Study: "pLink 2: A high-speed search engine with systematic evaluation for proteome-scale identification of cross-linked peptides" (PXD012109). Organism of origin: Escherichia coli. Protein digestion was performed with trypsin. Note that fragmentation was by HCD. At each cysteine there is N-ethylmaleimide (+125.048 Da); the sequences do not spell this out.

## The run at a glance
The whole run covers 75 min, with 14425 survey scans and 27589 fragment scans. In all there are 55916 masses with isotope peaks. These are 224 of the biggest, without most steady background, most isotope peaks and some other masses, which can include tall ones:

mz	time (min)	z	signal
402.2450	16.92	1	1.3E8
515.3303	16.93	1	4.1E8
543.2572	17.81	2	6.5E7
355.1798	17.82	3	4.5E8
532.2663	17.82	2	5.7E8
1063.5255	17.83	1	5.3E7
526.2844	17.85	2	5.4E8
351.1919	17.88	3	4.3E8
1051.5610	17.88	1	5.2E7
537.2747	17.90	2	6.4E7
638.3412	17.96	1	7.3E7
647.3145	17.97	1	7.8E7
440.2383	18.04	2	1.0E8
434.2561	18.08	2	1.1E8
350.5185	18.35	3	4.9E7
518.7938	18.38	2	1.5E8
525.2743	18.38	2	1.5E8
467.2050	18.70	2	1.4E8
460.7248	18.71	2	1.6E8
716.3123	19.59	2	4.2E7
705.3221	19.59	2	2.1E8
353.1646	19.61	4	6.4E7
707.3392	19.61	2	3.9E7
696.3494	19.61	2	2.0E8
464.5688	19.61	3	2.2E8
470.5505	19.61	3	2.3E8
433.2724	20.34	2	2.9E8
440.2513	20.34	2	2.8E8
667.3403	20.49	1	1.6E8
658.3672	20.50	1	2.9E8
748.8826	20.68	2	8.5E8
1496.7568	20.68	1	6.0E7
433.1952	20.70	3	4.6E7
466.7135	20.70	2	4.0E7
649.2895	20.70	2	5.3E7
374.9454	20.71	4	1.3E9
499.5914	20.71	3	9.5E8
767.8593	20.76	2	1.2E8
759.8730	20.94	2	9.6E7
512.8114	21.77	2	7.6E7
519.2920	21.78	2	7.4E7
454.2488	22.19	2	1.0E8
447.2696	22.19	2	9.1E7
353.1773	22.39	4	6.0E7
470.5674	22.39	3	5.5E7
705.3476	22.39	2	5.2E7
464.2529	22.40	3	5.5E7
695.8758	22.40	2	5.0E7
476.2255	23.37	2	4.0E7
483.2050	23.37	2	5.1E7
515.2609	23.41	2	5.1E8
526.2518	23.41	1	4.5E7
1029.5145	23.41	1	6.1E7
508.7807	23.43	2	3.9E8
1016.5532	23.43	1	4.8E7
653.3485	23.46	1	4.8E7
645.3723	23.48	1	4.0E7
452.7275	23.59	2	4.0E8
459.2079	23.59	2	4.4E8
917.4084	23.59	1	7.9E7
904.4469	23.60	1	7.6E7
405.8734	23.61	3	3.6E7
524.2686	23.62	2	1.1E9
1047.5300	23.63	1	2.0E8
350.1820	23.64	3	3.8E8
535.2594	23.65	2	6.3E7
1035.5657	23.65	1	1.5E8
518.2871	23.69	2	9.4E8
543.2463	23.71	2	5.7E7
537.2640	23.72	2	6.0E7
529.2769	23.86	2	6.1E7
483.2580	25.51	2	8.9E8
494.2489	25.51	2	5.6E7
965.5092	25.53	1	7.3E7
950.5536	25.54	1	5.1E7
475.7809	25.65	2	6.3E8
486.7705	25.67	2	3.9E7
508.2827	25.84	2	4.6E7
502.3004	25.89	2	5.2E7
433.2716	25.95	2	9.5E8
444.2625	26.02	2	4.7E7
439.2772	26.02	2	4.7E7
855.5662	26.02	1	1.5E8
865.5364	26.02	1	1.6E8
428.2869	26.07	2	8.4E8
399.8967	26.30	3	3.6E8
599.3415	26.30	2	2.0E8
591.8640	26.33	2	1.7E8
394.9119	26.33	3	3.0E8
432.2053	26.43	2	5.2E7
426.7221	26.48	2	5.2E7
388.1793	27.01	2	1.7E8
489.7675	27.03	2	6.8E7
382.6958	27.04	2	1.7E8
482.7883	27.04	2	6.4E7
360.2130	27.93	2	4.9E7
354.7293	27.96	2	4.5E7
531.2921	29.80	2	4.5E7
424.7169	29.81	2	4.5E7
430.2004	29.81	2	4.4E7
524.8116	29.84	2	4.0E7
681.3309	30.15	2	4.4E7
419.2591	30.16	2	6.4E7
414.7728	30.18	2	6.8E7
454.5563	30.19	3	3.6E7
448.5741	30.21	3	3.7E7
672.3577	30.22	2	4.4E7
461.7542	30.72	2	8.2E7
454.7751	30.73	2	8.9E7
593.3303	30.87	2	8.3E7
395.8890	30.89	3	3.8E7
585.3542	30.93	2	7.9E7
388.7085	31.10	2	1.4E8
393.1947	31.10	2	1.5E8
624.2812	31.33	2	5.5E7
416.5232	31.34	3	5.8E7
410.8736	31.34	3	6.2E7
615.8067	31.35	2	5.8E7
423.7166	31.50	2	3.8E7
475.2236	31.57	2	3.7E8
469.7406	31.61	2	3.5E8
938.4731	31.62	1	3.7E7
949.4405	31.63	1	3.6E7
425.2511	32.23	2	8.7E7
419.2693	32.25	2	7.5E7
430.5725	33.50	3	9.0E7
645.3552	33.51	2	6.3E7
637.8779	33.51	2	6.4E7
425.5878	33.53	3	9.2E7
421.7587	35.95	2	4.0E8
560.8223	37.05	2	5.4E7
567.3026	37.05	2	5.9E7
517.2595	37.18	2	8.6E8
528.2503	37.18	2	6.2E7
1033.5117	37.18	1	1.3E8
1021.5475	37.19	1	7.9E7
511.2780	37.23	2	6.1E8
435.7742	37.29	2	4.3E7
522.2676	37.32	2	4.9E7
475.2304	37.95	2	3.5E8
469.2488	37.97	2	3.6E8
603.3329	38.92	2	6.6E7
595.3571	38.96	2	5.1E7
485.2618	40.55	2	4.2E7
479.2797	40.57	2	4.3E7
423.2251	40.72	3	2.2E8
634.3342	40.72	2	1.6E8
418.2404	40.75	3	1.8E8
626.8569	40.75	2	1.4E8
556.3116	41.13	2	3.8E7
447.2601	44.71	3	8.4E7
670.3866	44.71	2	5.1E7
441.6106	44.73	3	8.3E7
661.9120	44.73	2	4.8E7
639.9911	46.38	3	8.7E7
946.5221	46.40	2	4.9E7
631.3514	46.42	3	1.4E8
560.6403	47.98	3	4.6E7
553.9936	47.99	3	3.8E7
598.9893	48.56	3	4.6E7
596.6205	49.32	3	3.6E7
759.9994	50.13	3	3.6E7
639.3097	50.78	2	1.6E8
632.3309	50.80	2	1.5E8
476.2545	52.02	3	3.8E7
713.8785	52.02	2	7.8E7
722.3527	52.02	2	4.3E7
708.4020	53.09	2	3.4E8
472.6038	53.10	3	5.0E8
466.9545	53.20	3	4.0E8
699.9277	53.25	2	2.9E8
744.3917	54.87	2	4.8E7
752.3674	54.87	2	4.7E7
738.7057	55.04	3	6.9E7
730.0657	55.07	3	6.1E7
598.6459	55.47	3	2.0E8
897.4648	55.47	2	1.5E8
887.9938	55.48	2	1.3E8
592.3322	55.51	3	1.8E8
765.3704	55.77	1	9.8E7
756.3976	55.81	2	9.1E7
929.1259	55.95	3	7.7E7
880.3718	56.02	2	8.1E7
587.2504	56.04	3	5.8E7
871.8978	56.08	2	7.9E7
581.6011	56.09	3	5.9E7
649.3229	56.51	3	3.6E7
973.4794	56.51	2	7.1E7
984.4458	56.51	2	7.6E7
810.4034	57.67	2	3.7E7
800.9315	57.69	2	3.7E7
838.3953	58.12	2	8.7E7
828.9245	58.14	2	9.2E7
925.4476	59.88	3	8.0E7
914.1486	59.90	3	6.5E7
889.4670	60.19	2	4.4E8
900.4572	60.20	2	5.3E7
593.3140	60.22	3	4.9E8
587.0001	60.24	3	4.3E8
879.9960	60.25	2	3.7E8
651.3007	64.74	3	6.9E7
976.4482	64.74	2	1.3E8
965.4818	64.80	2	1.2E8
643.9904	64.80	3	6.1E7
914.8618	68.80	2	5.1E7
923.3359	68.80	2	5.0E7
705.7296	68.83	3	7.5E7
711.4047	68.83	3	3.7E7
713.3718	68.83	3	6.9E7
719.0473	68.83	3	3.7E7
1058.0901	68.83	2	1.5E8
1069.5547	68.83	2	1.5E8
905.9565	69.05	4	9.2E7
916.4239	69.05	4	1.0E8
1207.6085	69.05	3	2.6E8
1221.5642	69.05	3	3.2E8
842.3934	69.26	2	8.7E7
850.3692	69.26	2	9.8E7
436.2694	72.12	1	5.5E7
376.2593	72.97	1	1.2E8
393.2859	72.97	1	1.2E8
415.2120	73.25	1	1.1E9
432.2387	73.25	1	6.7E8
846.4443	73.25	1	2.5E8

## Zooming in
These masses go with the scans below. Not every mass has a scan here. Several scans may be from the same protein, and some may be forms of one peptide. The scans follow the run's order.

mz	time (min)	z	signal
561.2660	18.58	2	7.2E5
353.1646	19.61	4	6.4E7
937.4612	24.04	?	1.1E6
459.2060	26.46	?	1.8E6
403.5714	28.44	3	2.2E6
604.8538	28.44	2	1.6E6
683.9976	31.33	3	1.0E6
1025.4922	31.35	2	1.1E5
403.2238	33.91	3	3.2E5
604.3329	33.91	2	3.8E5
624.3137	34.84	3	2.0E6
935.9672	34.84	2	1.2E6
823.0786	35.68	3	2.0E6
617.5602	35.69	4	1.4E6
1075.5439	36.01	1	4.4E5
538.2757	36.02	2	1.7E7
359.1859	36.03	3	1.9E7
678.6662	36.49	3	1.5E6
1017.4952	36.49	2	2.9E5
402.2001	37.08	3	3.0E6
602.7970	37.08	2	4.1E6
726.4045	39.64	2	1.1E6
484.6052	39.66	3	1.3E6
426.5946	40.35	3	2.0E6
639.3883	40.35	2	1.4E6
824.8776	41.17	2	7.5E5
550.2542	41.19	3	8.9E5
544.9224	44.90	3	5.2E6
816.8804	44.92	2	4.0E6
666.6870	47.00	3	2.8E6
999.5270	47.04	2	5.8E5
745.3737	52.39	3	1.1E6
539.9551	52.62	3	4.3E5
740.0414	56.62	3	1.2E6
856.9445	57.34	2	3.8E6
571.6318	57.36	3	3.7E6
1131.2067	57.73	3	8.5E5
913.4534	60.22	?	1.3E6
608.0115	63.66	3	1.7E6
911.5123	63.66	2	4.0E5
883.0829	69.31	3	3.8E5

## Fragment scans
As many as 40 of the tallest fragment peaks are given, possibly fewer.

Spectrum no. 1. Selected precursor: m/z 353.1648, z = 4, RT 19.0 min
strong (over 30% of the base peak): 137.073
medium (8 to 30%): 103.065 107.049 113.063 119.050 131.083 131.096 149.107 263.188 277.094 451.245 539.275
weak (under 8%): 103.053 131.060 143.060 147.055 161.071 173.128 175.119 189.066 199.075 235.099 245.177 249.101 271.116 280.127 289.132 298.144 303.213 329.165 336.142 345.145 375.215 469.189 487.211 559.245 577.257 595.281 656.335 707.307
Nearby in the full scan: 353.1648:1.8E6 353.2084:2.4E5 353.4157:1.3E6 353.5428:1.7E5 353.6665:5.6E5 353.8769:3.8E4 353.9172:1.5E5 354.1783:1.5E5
Peak assignments: -
Rank 1: no reliable match

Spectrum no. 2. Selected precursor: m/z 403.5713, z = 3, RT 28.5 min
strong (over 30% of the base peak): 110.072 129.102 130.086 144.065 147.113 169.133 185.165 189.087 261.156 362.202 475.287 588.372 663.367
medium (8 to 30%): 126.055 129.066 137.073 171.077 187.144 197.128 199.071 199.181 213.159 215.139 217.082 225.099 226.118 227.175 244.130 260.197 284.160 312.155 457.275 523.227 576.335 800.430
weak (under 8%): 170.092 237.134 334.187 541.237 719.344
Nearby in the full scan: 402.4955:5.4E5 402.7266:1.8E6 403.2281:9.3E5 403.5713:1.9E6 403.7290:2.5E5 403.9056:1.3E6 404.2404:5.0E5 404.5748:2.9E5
Peak assignments: y1 +K at 147.113; y2 +L at 260.197; y6 at 576.335; y7 +S at 663.367; y8 +H at 800.430; b2 +VI at 213.159; y1-H2O at 129.102; y1-NH3 at 130.086; a2 at 185.165; internal-PVH at 334.187; immonium H at 110.072
Rank 1: VIPVHSGSATLK (prob. 99%)
From: Tryptophan synthase beta chain (trpB, Q8X7B6)

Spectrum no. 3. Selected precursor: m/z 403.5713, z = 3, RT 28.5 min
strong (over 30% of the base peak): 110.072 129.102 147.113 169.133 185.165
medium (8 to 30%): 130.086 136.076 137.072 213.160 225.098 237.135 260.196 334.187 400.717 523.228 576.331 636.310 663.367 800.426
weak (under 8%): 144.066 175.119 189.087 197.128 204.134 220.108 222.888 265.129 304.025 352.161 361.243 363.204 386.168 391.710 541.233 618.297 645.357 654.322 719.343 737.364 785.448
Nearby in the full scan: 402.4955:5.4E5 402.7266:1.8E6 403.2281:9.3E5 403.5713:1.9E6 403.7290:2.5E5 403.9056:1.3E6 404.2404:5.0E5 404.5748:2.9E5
Same precursor as scan 2 and at about the same time. Recurring here: scan 2's b2, y1, y2, y6, y7 and y8.
Peak assignments: y1 +K at 147.113; y2 +L at 260.196; y3 +T at 361.243; y6 +GSA at 576.331; y7 +S at 663.367; y8 +H at 800.426; y8²⁺ at 400.717; b2 +VI at 213.160; y1-H2O at 129.102; y1-NH3 at 130.086; y7-H2O at 645.357; y8-H2O²⁺ at 391.710; a2 at 185.165; internal-PV-CO at 169.133; internal-PV at 197.128; internal-HS at 225.098; internal-VH at 237.135; internal-PVH at 334.187; immonium H at 110.072
Rank 1: VIPVHSGSATLK (prob. 99%)
From: Tryptophan synthase beta chain (trpB, Q8X7B6)

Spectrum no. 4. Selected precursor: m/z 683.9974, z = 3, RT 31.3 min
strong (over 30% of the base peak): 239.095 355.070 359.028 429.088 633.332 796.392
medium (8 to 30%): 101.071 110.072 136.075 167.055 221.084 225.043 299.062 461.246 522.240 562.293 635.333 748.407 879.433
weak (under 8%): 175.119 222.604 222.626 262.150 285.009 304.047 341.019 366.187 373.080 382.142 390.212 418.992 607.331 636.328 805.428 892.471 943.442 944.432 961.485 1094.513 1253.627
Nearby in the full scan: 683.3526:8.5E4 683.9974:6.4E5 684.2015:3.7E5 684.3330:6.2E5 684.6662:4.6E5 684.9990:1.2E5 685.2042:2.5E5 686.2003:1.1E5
Peak assignments: y1 +R at 175.119; y2 +S at 262.150; y3 +Q at 390.212; y4 +A at 461.246; y5 +T at 562.293; y6 +A at 633.332; y7 +Y at 796.392; y8 +M(ox) at 943.442; b5 at 522.240; b6 +I at 635.333; b7 +I at 748.407; b8 +G at 805.428; b9 +S at 892.471; y8-CH4SO at 879.433; y10-CH4SO at 1094.513; b10-H2O at 961.485; a6 at 607.331; internal-M(ox)YA at 382.142; immonium Q at 101.071; immonium H at 110.072; immonium Y at 136.075
Rank 1: AANHQIIGSSQM(ox)YATAQSR (prob. 99%)
From: UPF0339 protein YegP (yegP, Q8X7I0)

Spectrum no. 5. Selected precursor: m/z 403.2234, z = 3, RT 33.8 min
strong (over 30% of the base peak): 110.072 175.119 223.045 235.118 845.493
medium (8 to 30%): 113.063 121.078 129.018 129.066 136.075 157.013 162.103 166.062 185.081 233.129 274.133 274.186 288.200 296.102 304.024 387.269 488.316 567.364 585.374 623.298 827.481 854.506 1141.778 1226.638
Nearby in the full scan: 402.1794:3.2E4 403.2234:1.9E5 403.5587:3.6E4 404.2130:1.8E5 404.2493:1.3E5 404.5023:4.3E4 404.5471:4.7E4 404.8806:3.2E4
Peak assignments: y1 +R at 175.119; y2 +V at 274.186; y3 +I at 387.269; y4 +T at 488.316; y5 +P at 585.374; y7 +PY at 845.493; b2 +AG at 129.066; b6 at 623.298; y5-H2O at 567.364; y7-H2O at 827.481; internal-PH at 235.118; immonium H at 110.072; immonium Y at 136.075
Rank 1: AGPHPYPTIVR (prob. 99%)
From: Tryptophan synthase beta chain (trpB, Q8X7B6)

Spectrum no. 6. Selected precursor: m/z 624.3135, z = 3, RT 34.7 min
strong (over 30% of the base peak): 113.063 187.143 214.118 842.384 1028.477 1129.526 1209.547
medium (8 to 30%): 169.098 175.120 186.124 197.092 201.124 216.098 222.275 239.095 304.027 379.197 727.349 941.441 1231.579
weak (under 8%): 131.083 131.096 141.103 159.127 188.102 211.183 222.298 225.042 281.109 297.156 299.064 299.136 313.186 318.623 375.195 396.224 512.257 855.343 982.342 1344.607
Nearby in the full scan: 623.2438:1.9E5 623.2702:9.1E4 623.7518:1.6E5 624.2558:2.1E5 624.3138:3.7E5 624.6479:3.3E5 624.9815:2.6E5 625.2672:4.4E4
Peak assignments: y1 +R at 175.120; y3 +AE at 375.195; y3²⁺ at 188.102; y4 +H at 512.257; y6 +TN at 727.349; y7 +D at 842.384; y8 +V at 941.441; y9 +S at 1028.477; y10 +T at 1129.526; y12 +NT at 1344.607; b2 +VN at 214.118; b3 +V at 313.186; b2-NH3 at 197.092; b4-H2O at 396.224; a2 at 186.124; internal-VT at 201.124; internal-NT at 216.098
Rank 1: VNVTINTTSVDTNHAER (prob. 99%)
From: Protein YceI (yceI, P0A8X3)

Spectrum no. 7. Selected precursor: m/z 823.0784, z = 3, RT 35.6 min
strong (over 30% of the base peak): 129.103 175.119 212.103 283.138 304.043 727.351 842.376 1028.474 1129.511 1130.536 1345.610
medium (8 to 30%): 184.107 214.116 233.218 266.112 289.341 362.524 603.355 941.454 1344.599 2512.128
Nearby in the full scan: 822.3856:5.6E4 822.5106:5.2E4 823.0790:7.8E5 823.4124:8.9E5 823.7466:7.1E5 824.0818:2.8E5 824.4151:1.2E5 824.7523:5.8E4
Relative to scan 6, the neutral mass is about 596.29 Da heavier. Recurring here: scan 6's y1, y6, y7, y8, y9, y10 and y12.
Peak assignments: y1 +R at 175.119; y6 at 727.351; y7 +D at 842.376; y8 +V at 941.454; y9 +S at 1028.474; y10 +T at 1129.511; y12 +NT at 1344.599; b2 +NP at 212.103; b3 +A at 283.138; b3-NH3 at 266.112; a2 at 184.107; y12+i at 1345.610
Rank 1: NPAADKVNVTINTTSVDTNHAER (prob. 90%)
From: Protein YceI (yceI, P0A8X3)

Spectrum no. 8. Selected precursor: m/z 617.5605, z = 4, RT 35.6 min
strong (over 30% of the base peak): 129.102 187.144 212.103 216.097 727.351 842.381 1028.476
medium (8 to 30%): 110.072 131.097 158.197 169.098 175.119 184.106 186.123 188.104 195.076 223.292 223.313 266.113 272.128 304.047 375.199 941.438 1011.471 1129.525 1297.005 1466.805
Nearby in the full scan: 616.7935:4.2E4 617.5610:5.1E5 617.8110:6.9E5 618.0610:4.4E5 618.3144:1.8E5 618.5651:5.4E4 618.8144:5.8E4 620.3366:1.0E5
Same neutral mass as scan 7, at another charge and at about the same time. The peaks in common include that scan's b2, y1, y6, y7, y8, y9 and y10.
Peak assignments: y1 +R at 175.119; y3 +AE at 375.199; y3²⁺ at 188.104; y6 +TNH at 727.351; y7 +D at 842.381; y8 +V at 941.438; y9 +S at 1028.476; y10 +T at 1129.525; b2 +NP at 212.103; b2-NH3 at 195.076; b3-NH3 at 266.113; a2 at 184.106; internal-PA at 169.098; internal-NT at 216.097; immonium H at 110.072
Rank 1: NPAADKVNVTINTTSVDTNHAER (prob. 90%)
From: Protein YceI (yceI, P0A8X3)

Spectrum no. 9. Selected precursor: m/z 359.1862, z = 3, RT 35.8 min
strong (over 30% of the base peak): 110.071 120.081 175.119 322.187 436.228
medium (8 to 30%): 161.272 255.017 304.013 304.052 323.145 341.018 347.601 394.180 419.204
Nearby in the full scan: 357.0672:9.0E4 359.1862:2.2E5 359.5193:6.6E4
Peak assignments: y1 +R at 175.119; y2 +F at 322.187; y3 +N at 436.228; b3 +GQH at 323.145; b4 +A at 394.180; y3-NH3 at 419.204; immonium H at 110.071; immonium F at 120.081
Rank 1: GQHAFVNFR (prob. 99%)
From: Protein YceI (yceI, P0A8X3)

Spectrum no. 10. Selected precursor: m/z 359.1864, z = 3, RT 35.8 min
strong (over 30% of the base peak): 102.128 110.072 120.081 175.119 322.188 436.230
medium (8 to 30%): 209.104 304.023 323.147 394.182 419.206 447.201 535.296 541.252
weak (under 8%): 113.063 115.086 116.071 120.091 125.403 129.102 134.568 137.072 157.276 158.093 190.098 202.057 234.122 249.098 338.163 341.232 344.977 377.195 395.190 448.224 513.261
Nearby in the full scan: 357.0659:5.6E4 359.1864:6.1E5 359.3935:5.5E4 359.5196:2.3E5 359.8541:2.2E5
Same precursor as scan 9 and at about the same time. Recurring here: scan 9's b3, b4, y1, y2 and y3.
Peak assignments: y1 +R at 175.119; y2 +F at 322.188; y3 +N at 436.230; y4 +V at 535.296; b3 +GQH at 323.147; b4 +A at 394.182; b5 +F at 541.252; y3-NH3 at 419.206; a2 at 158.093; a5 at 513.261; internal-HA at 209.104; immonium H at 110.072; immonium F at 120.081
Rank 1: GQHAFVNFR (prob. 99%)
From: Protein YceI (yceI, P0A8X3)

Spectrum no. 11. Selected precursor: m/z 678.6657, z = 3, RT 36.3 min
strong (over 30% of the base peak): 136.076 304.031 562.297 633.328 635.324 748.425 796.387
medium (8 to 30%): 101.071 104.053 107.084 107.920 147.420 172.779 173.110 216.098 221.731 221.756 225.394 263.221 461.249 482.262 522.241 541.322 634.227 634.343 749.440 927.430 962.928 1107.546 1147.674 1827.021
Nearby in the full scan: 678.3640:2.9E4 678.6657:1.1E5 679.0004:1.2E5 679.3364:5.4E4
Against scan 4, the neutral mass is about 16.00 Da lighter. The peaks in common include scan 4's b5, b6, b7, y4, y5, y6 and y7. Shifted by that mass: scan 4's y8 to 927.430.
Peak assignments: y4 at 461.249; y5 +T at 562.297; y6 +A at 633.328; y7 +Y at 796.387; y8 +M at 927.430; b5 at 522.241; b6 +I at 635.324; b7 +I at 748.425; b11 at 1107.546; internal-SQ at 216.098; immonium Q at 101.071; immonium M at 104.053; immonium Y at 136.076
Rank 1: AANHQIIGSSQMYATAQSR (prob. 90%)
From: UPF0339 protein YegP (yegP, Q8X7I0)

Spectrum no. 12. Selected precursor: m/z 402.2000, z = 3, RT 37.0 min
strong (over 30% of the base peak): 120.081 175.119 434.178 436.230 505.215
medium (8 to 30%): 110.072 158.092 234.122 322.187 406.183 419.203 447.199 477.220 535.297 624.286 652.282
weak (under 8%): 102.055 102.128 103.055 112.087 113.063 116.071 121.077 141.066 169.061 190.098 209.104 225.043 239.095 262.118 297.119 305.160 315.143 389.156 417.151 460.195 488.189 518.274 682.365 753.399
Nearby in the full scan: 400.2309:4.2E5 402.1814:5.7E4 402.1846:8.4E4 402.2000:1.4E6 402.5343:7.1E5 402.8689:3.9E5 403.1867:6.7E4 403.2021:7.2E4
Compared with scan 10, this peptide measures about 129.04 Da heavier. Recurring here: scan 10's y1, y2, y3 and y4.
Peak assignments: y1 +R at 175.119; y2 +F at 322.187; y3 +N at 436.230; y4 +V at 535.297; y5 +F at 682.365; y6 +A at 753.399; b5²⁺ at 262.118; y1-NH3 at 158.092; y2-NH3 at 305.160; y3-NH3 at 419.203; y4-NH3 at 518.274; b2-H2O at 169.061; b3-H2O at 297.119; b4-H2O at 434.178; b5-H2O at 505.215; b6-H2O at 652.282; a1 at 102.055; internal-HA at 209.104; immonium H at 110.072; immonium R-NH3 at 112.087; immonium F at 120.081
Rank 1: EGQHAFVNFR (prob. 99%)
From: Protein YceI (yceI, P0A8X3)

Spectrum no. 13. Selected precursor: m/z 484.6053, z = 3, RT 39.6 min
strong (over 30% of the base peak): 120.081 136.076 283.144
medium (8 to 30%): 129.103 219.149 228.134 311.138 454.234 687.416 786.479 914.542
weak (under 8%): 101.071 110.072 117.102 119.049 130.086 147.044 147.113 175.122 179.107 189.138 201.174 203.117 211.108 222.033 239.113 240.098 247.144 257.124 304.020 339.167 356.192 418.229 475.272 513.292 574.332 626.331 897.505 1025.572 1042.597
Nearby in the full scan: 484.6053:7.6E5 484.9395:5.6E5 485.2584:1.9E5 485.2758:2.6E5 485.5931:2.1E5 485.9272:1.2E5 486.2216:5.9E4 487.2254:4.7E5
Peak assignments: y1 +K at 147.113; y4 +PSS at 418.229; y5 +R at 574.332; y6 +I at 687.416; y7 +V at 786.479; y8 +Q at 914.542; y9 +Q at 1042.597; b2 +YF at 311.138; y1-H2O at 129.103; y1-NH3 at 130.086; y8-NH3 at 897.505; y9-NH3 at 1025.572; y9-NH3²⁺ at 513.292; a2 at 283.144; internal-FV-CO at 219.149; internal-VQ at 228.134; internal-FV at 247.144; internal-QQ at 257.124; internal-VQQ at 356.192; immonium Q at 101.071; immonium F at 120.081; immonium Y at 136.076
Rank 1: YFVQQVIRPSSK (prob. 99%)
From: Undecaprenyl-phosphate 4-deoxy-4-formamido-L-arabinose transferase (arnC, Q8XDZ5)

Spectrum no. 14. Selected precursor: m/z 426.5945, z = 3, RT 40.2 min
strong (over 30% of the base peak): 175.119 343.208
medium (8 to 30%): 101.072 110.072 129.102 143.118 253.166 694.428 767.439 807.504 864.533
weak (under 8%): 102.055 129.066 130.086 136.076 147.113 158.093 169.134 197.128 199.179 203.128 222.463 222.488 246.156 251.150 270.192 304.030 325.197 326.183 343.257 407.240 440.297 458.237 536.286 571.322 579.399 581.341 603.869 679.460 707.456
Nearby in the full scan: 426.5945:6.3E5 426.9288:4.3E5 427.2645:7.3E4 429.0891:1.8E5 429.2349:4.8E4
Peak assignments: y1 +R at 175.119; y2 +A at 246.156; y3 +P at 343.208; y4 +D at 458.237; y5 +L at 571.322; y7 +PV at 767.439; y11²⁺ at 603.869; b2 +AG at 129.066; b7 at 707.456; y1-NH3 at 158.093; y3-H2O at 325.197; y3-NH3 at 326.183; a2 at 101.072; a7 at 679.460; internal-PV-CO at 169.134; internal-PV at 197.128; internal-IR at 270.192; internal-GIIR at 440.297
Rank 1: AGIIRPVLDPAR (prob. 99%)
From: Sulfite reductase [NADPH] hemoprotein beta-component (cysI, Q8X7U2)

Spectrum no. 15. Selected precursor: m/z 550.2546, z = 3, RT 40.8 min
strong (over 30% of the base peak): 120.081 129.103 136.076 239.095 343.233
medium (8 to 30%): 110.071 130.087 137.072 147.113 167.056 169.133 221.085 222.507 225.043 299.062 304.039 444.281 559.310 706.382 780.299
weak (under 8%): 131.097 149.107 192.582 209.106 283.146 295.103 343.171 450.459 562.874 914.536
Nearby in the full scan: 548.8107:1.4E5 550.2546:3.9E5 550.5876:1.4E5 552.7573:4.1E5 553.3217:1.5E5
Peak assignments: y1 +K at 147.113; y3 +PV at 343.233; y4 +T at 444.281; y5 +D at 559.310; y6 +F at 706.382; y1-H2O at 129.103; y1-NH3 at 130.087; a2 at 283.146; immonium H at 110.071; immonium F at 120.081; immonium Y at 136.076
Rank 1: FYHQGM(ox)YFDTPVK (prob. 98%)
From: Glucans biosynthesis protein G (mdoG, P67556)

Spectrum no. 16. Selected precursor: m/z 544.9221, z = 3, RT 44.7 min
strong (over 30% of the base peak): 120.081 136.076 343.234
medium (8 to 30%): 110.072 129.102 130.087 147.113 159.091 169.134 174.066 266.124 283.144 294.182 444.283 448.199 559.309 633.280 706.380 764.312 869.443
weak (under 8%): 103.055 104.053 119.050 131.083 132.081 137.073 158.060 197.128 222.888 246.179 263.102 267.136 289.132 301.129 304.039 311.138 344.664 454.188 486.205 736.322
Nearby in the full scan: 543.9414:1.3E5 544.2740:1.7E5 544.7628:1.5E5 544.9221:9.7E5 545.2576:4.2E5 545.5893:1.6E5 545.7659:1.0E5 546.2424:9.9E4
Compared with scan 15, the neutral mass is about 16.00 Da lighter. The peaks in common include that scan's y1, y3, y4, y5 and y6.
Peak assignments: y1 +K at 147.113; y2 +V at 246.179; y3 +P at 343.234; y4 +T at 444.283; y5 +D at 559.309; y6 +F at 706.380; y7 +Y at 869.443; b2 +FY at 311.138; b3 +H at 448.199; b5 +QG at 633.280; b6 +M at 764.312; y1-H2O at 129.102; y1-NH3 at 130.087; a2 at 283.144; a6 at 736.322; internal-PV-CO at 169.134; internal-PV at 197.128; internal-FD at 263.102; internal-HQ at 266.124; internal-YH at 301.129; internal-HQGM at 454.188; immonium M at 104.053; immonium H at 110.072; immonium F at 120.081; immonium Y at 136.076
Rank 1: FYHQGMYFDTPVK (prob. 99%)
From: Glucans biosynthesis protein G (mdoG, P67556)

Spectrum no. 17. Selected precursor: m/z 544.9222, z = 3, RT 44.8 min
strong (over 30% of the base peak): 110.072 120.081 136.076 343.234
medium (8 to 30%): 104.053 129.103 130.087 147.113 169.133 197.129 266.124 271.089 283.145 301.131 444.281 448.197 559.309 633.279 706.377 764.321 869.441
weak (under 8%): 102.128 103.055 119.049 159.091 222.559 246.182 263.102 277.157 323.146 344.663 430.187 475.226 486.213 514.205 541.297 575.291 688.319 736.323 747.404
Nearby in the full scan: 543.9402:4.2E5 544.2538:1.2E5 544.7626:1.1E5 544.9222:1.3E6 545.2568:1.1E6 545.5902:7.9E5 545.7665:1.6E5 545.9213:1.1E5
The same precursor as scan 16 and at about the same time. Shared peaks include that scan's b6, y1, y2, y3, y4, y5, y6 and y7.
Peak assignments: y1 +K at 147.113; y2 +V at 246.182; y3 +P at 343.234; y4 +T at 444.281; y5 +D at 559.309; y6 +F at 706.377; y7 +Y at 869.441; b3 +FYH at 448.197; b5 +QG at 633.279; b6 +M at 764.321; y1-H2O at 129.103; y1-NH3 at 130.087; y5-H2O at 541.297; b3-H2O at 430.187; a2 at 283.145; a6 at 736.323; internal-PV-CO at 169.133; internal-PV at 197.129; internal-FD at 263.102; internal-HQ at 266.124; internal-YH at 301.131; internal-HQG at 323.146; internal-YHQG at 486.213; immonium M at 104.053; immonium H at 110.072; immonium F at 120.081; immonium Y at 136.076
Rank 1: FYHQGMYFDTPVK (prob. 99%)
From: Glucans biosynthesis protein G (mdoG, P67556)

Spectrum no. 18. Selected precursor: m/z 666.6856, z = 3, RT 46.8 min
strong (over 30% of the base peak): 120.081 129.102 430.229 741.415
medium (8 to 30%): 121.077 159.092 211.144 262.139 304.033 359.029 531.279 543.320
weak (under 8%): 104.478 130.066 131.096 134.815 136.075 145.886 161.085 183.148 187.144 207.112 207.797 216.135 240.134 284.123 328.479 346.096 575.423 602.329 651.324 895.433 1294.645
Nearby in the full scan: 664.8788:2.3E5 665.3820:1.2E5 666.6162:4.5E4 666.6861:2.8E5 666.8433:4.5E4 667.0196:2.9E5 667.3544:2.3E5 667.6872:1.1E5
Peak assignments: y2 +DK at 262.139; y4 +PA at 430.229; y5 +T at 531.279; y7 +PL at 741.415; b6 at 602.329; y1-H2O at 129.102; a2 at 207.112; internal-LP-CO at 183.148; internal-LP at 211.144; internal-SK at 216.135; internal-PAA at 240.134; internal-PAD at 284.123; immonium F at 120.081; immonium W at 159.092
Rank 1: FSKPAAWQNNLPLTPADK (prob. 90%)
From: Protein-methionine-sulfoxide reductase catalytic subunit MsrP (msrP, P76342)

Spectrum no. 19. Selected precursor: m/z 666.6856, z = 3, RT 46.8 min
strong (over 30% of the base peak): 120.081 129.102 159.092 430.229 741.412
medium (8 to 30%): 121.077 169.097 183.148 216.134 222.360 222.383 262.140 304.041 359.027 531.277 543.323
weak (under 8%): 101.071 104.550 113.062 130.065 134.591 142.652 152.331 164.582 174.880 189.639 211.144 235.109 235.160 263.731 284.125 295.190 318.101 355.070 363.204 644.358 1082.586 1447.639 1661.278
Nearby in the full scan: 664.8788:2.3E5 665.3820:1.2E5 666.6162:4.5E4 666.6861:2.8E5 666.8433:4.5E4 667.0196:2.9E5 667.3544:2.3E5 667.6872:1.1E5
The same precursor as scan 18 and at about the same time. Recurring here: that scan's y2, y4, y5 and y7.
Peak assignments: y2 +DK at 262.140; y4 +PA at 430.229; y5 +T at 531.277; y6 +L at 644.358; y7 +P at 741.412; y10 +NNL at 1082.586; b2 +FS at 235.109; b3 +K at 363.204; y1-H2O at 129.102; internal-PA at 169.097; internal-LP-CO at 183.148; internal-LP at 211.144; internal-SK at 216.134; internal-PAD at 284.125; immonium Q at 101.071; immonium F at 120.081; immonium W at 159.092
Rank 1: FSKPAAWQNNLPLTPADK (prob. 90%)
From: Protein-methionine-sulfoxide reductase catalytic subunit MsrP (msrP, P76342)

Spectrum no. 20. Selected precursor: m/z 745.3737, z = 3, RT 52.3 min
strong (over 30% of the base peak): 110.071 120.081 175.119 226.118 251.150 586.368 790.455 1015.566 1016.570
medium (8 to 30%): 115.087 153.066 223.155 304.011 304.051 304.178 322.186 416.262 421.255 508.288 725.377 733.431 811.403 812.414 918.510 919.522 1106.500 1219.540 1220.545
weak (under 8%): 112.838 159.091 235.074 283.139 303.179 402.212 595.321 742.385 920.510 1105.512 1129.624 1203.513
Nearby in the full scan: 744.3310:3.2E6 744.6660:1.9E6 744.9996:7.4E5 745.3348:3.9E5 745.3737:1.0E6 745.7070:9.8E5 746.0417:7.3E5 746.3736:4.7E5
Peak assignments: y1 +R at 175.119; y2 +Q at 303.179; y3 +L at 416.262; y5 +GL at 586.368; y6 +F at 733.431; y7 +G at 790.455; y8 +Q at 918.510; y9 +P at 1015.566; y10 +N at 1129.624; b2 +HL at 251.150; b3 +A at 322.186; b4 +V at 421.255; b5 +S at 508.288; b6 +S at 595.321; b7 +F at 742.385; b10 +SM(ox)E at 1105.512; b11 +N at 1219.540; b3-H2O at 304.178; b8-H2O at 811.403; a2 at 223.155; internal-PQ at 226.118; internal-SM(ox) at 235.074; internal-PQG at 283.139; immonium H at 110.071; immonium F at 120.081; y9+i at 1016.570; b11+i at 1220.545
Rank 1: HLAVSSFSM(ox)ENPQGFGLLQR (prob. 99%)
From: Glucans biosynthesis protein G (mdoG, P67556)

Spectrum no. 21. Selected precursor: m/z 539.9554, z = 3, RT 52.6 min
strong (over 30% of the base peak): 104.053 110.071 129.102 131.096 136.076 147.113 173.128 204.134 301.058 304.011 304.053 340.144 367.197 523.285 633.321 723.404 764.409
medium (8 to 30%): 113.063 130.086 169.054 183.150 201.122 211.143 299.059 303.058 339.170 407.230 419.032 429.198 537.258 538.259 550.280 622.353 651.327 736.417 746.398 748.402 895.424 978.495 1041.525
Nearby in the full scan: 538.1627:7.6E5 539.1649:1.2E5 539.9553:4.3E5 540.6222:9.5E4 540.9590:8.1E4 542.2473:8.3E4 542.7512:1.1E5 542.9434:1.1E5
Peak assignments: y1 +K at 147.113; y2 +G at 204.134; y3 +Y at 367.197; y5 +GV at 523.285; y6 +V at 622.353; y7 +T at 723.404; b3 +AMH at 340.144; b5 +PL at 550.280; b6 +T at 651.327; b7 +L at 764.409; y1-H2O at 129.102; y1-NH3 at 130.086; b6-H2O at 633.321; b7-H2O at 746.398; b9-H2O at 978.495; a7 at 736.417; internal-TV-CO at 173.128; internal-PL-CO at 183.150; internal-TV at 201.122; internal-PL at 211.143; immonium M at 104.053; immonium H at 110.071; immonium Y at 136.076
Rank 1: AMHPLTLMTVGVYGK (prob. 99%)
From: Protein-methionine-sulfoxide reductase catalytic subunit MsrP (msrP, P76342)

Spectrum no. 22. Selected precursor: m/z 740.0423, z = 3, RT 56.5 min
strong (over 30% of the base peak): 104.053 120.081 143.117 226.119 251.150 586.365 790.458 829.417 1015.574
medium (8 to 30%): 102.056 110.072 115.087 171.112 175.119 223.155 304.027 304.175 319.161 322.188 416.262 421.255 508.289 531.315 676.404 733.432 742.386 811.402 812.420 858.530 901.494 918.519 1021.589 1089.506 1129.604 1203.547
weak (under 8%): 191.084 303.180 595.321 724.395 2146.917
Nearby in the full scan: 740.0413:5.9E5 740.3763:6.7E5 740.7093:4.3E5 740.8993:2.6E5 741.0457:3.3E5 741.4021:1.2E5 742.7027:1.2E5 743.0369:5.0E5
Relative to scan 20, the neutral mass is about 15.99 Da lighter. Recurring here: that scan's y2, y3, y5, y6, y7, y8, y9 and y10. Shifted by that mass: that scan's b10 to 1089.506, b11 to 1203.547.
Peak assignments: y1 +R at 175.119; y2 +Q at 303.180; y3 +L at 416.262; y5 +GL at 586.365; y6 +F at 733.432; y7 +G at 790.458; y8 +Q at 918.519; y9 +P at 1015.574; y10 +N at 1129.604; b2 +HL at 251.150; b3 +A at 322.188; b4 +V at 421.255; b5 +S at 508.289; b6 +S at 595.321; b7 +F at 742.386; b8 +S at 829.417; b10 +ME at 1089.506; b11 +N at 1203.547; y8-NH3 at 901.494; b3-H2O at 304.175; b8-H2O at 811.402; a2 at 223.155; internal-AV-CO at 143.117; internal-AV at 171.112; internal-PQ at 226.119; immonium E at 102.056; immonium M at 104.053; immonium H at 110.072; immonium F at 120.081
Rank 1: HLAVSSFSMENPQGFGLLQR (prob. 99%)
From: Glucans biosynthesis protein G (mdoG, P67556)

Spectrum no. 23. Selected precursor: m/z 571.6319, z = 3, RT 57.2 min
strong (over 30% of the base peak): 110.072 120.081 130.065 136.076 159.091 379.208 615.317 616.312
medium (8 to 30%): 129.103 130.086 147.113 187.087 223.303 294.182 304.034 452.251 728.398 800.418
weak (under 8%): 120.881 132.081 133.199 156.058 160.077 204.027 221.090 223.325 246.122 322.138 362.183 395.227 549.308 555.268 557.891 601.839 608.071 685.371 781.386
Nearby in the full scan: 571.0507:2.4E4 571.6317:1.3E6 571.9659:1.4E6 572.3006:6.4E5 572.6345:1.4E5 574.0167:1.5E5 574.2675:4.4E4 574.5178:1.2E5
Peak assignments: y1 +K at 147.113; y2 +F at 294.182; y3 +T at 395.227; y4 +G at 452.251; y5 +Y at 615.317; y6 +L at 728.398; b3 +IQH at 379.208; b5 +LG at 549.308; y1-H2O at 129.103; y1-NH3 at 130.086; b3-NH3 at 362.183; internal-GY at 221.090; internal-YGT at 322.138; immonium H at 110.072; immonium F at 120.081; immonium Y at 136.076; immonium W at 159.091
Rank 1: IQHLGYSWLYGTFK (prob. 99%)
From: Protein YceI (yceI, P0A8X3)

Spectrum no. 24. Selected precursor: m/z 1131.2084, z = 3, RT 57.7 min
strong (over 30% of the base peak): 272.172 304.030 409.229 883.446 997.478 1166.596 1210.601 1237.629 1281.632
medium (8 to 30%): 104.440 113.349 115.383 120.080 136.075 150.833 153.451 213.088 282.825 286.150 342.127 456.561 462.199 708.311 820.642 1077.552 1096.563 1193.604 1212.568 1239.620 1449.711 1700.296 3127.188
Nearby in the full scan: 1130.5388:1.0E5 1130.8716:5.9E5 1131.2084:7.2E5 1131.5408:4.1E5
Peak assignments: y2 +PR at 272.172; y3 +H at 409.229; y7 at 883.446; y8 +N at 997.478; y9 +V at 1096.563; y10 +N at 1210.601; y11 +A at 1281.632; b2 +ER at 286.150; b10 at 1166.596; b11 +A at 1237.629; b13 +PD at 1449.711; b9-H2O at 1077.552; internal-PD at 213.088; internal-PDE at 342.127; immonium F at 120.080; immonium Y at 136.075
Rank 1: ERPPTTWNLAAPDEYGFYANVNPYVDHPR with an M+2 precursor (prob. 90%)
From: Protein-methionine-sulfoxide reductase catalytic subunit MsrP (msrP, P76342)

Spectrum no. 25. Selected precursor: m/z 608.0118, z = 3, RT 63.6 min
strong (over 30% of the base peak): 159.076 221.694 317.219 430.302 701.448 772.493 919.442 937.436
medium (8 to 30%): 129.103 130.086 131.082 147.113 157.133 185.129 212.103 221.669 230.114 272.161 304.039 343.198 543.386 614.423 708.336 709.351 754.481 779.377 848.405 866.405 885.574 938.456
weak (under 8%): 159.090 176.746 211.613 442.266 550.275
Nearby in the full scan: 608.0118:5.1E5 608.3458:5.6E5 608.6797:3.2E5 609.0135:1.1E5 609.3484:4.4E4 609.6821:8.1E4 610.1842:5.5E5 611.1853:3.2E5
Peak assignments: y1 +K at 147.113; y3 +GL at 317.219; y4 +L at 430.302; y5 +L at 543.386; y6 +A at 614.423; y7 +S at 701.448; y8 +A at 772.493; y9 +L at 885.574; b2 +TG at 159.076; b3 +A at 230.114; b8 at 708.336; b9 +A at 779.377; b10 +S at 866.405; b11 +A at 937.436; y1-H2O at 129.103; y1-NH3 at 130.086; y8-H2O at 754.481; b3-H2O at 212.103; b10-H2O at 848.405; b11-H2O at 919.442; a2 at 131.082; internal-AL-CO at 157.133; internal-AL at 185.129; internal-SAL at 272.161; internal-ASAL at 343.198
Rank 1: TGAGQHGVASALASALLGLK (prob. 99%)
From: Tryptophan synthase beta chain (trpB, Q8X7B6)

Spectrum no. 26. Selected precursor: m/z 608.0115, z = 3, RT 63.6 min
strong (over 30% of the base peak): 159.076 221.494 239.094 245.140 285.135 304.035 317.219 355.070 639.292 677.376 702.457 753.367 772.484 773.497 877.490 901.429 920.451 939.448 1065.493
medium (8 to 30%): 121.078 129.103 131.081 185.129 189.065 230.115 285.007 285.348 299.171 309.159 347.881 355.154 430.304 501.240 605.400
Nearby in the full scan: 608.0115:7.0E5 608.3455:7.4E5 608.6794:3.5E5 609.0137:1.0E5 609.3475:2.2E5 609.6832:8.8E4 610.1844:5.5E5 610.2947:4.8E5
Same precursor as scan 25 and at about the same time. Shared peaks include scan 25's b2, b3, y3, y4 and y8.
Peak assignments: y3 +GLK at 317.219; y4 +L at 430.304; y8 at 772.484; b2 +TG at 159.076; b3 +A at 230.115; y1-H2O at 129.103; a2 at 131.081
Rank 1: TGAGQHGVASALASALLGLK (prob. 85%)
From: Tryptophan synthase beta chain (trpB, Q8X7B6)

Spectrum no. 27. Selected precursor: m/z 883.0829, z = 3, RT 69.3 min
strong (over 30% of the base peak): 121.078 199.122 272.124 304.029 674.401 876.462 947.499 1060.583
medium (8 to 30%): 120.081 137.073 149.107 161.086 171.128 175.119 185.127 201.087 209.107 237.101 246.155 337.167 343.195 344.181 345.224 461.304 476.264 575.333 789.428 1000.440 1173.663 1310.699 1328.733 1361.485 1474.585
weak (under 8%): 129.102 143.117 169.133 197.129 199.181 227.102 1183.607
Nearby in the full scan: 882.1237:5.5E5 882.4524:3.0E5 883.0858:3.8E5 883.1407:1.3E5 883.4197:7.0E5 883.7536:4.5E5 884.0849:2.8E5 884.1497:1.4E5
Peak assignments: y1 +R at 175.119; y2 +A at 246.155; y3 +V at 345.224; y4 +M at 476.264; y5 +V at 575.333; y6 +V at 674.401; y7 +D at 789.428; y8 +S at 876.462; y9 +A at 947.499; y10 +L at 1060.583; y11 +I at 1173.663; b2 +AE at 201.087; b3 +A at 272.124; b12 at 1361.485; b13 +I at 1474.585; internal-LA at 185.127
Rank 1: AEAVCSQDAMDDIILASDVVMVAR (prob. 99%)
From: Pyruvate kinase II (pykA, P21599)

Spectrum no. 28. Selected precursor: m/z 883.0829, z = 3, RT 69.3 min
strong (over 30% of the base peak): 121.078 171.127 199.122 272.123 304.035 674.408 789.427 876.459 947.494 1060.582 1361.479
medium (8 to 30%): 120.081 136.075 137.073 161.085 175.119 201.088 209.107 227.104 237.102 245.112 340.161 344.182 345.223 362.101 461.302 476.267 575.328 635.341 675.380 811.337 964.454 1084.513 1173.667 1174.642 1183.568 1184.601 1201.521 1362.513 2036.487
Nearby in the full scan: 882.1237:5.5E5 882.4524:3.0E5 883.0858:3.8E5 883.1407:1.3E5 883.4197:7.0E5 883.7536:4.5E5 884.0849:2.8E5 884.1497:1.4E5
Same precursor as scan 27 and at about the same time. Recurring here: scan 27's y4, y5, y6, y7, y8, y9, y10 and y11.
Peak assignments: y1 +R at 175.119; y3 +VA at 345.223; y4 +M at 476.267; y5 +V at 575.328; y6 +V at 674.408; y7 +D at 789.427; y8 +S at 876.459; y9 +A at 947.494; y10 +L at 1060.582; y11 +I at 1173.667; b2 +AE at 201.088; b3 +A at 272.123; b12 at 1361.479; internal-MDD at 362.101
Rank 1: AEAVCSQDAMDDIILASDVVMVAR (prob. 99%)
From: Pyruvate kinase II (pykA, P21599)

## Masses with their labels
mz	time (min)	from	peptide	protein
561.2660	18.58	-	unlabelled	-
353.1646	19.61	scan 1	unlabelled	-
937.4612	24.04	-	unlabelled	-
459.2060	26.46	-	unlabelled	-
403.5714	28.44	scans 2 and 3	VIPVHSGSATLK	trpB
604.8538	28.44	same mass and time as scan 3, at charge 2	VIPVHSGSATLK	trpB
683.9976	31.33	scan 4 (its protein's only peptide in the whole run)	AANHQIIGSSQM(ox)YATAQSR	yegP (rests on one peptide)
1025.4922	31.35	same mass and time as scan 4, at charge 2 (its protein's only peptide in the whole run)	AANHQIIGSSQM(ox)YATAQSR	yegP (rests on one peptide)
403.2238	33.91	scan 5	AGPHPYPTIVR	trpB
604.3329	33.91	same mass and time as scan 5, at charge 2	AGPHPYPTIVR	trpB
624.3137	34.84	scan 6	VNVTINTTSVDTNHAER	yceI
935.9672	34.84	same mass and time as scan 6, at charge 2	VNVTINTTSVDTNHAER	yceI
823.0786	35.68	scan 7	NPAADKVNVTINTTSVDTNHAER	yceI
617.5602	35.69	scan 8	NPAADKVNVTINTTSVDTNHAER	yceI
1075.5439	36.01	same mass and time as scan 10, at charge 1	GQHAFVNFR	yceI
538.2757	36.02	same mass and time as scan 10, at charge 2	GQHAFVNFR	yceI
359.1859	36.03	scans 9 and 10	GQHAFVNFR	yceI
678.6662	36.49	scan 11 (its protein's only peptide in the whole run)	AANHQIIGSSQMYATAQSR	yegP (rests on one peptide)
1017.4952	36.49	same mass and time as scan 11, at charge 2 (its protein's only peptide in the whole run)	AANHQIIGSSQMYATAQSR	yegP (rests on one peptide)
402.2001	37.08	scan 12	EGQHAFVNFR	yceI
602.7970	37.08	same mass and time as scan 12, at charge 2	EGQHAFVNFR	yceI
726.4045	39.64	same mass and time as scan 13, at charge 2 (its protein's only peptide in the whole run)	YFVQQVIRPSSK	arnC (rests on one peptide)
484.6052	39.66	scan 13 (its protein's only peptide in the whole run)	YFVQQVIRPSSK	arnC (rests on one peptide)
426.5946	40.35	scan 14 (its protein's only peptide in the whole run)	AGIIRPVLDPAR	cysI (rests on one peptide)
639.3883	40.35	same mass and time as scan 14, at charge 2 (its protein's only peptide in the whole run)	AGIIRPVLDPAR	cysI (rests on one peptide)
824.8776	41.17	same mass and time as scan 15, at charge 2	FYHQGM(ox)YFDTPVK	mdoG
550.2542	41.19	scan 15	FYHQGM(ox)YFDTPVK	mdoG
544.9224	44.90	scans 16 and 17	FYHQGMYFDTPVK	mdoG
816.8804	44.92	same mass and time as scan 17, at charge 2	FYHQGMYFDTPVK	mdoG
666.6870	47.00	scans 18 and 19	FSKPAAWQNNLPLTPADK	msrP
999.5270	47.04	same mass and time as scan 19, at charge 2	FSKPAAWQNNLPLTPADK	msrP
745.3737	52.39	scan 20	HLAVSSFSM(ox)ENPQGFGLLQR	mdoG
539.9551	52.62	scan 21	AMHPLTLMTVGVYGK	msrP
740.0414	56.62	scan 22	HLAVSSFSMENPQGFGLLQR	mdoG
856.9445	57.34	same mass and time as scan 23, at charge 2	IQHLGYSWLYGTFK	yceI
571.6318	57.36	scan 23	IQHLGYSWLYGTFK	yceI
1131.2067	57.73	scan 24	ERPPTTWNLAAPDEYGFYANVNPYVDHPR with an M+2 precursor	msrP
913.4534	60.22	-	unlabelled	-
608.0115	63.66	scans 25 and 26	TGAGQHGVASALASALLGLK	trpB
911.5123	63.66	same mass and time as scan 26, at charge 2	TGAGQHGVASALASALLGLK	trpB
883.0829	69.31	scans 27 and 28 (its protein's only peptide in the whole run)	AEAVCSQDAMDDIILASDVVMVAR	pykA (rests on one peptide)

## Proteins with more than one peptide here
- Scans 2, 3, 5, 25 and 26: 3 peptides of Tryptophan synthase beta chain (trpB, Q8X7B6). These scans cover residues 110-129, 156-167 and 192-202 of its 397 residues.
- Scans 6, 7, 8, 9, 10, 12 and 23: 5 peptides of Protein YceI (yceI, P0A8X3). These scans cover residues 30-53 and 65-87 of its 191 residues.
- Scans 15, 16, 17, 20 and 22: 2 peptides of Glucans biosynthesis protein G (mdoG, P67556). These scans cover residues 82-94 and 296-315 of its 511 residues.
- Scans 18, 19, 21 and 24: 3 peptides of Protein-methionine-sulfoxide reductase catalytic subunit MsrP (msrP, P76342). These scans cover residues 66-83, 213-227 and 261-289 of its 334 residues.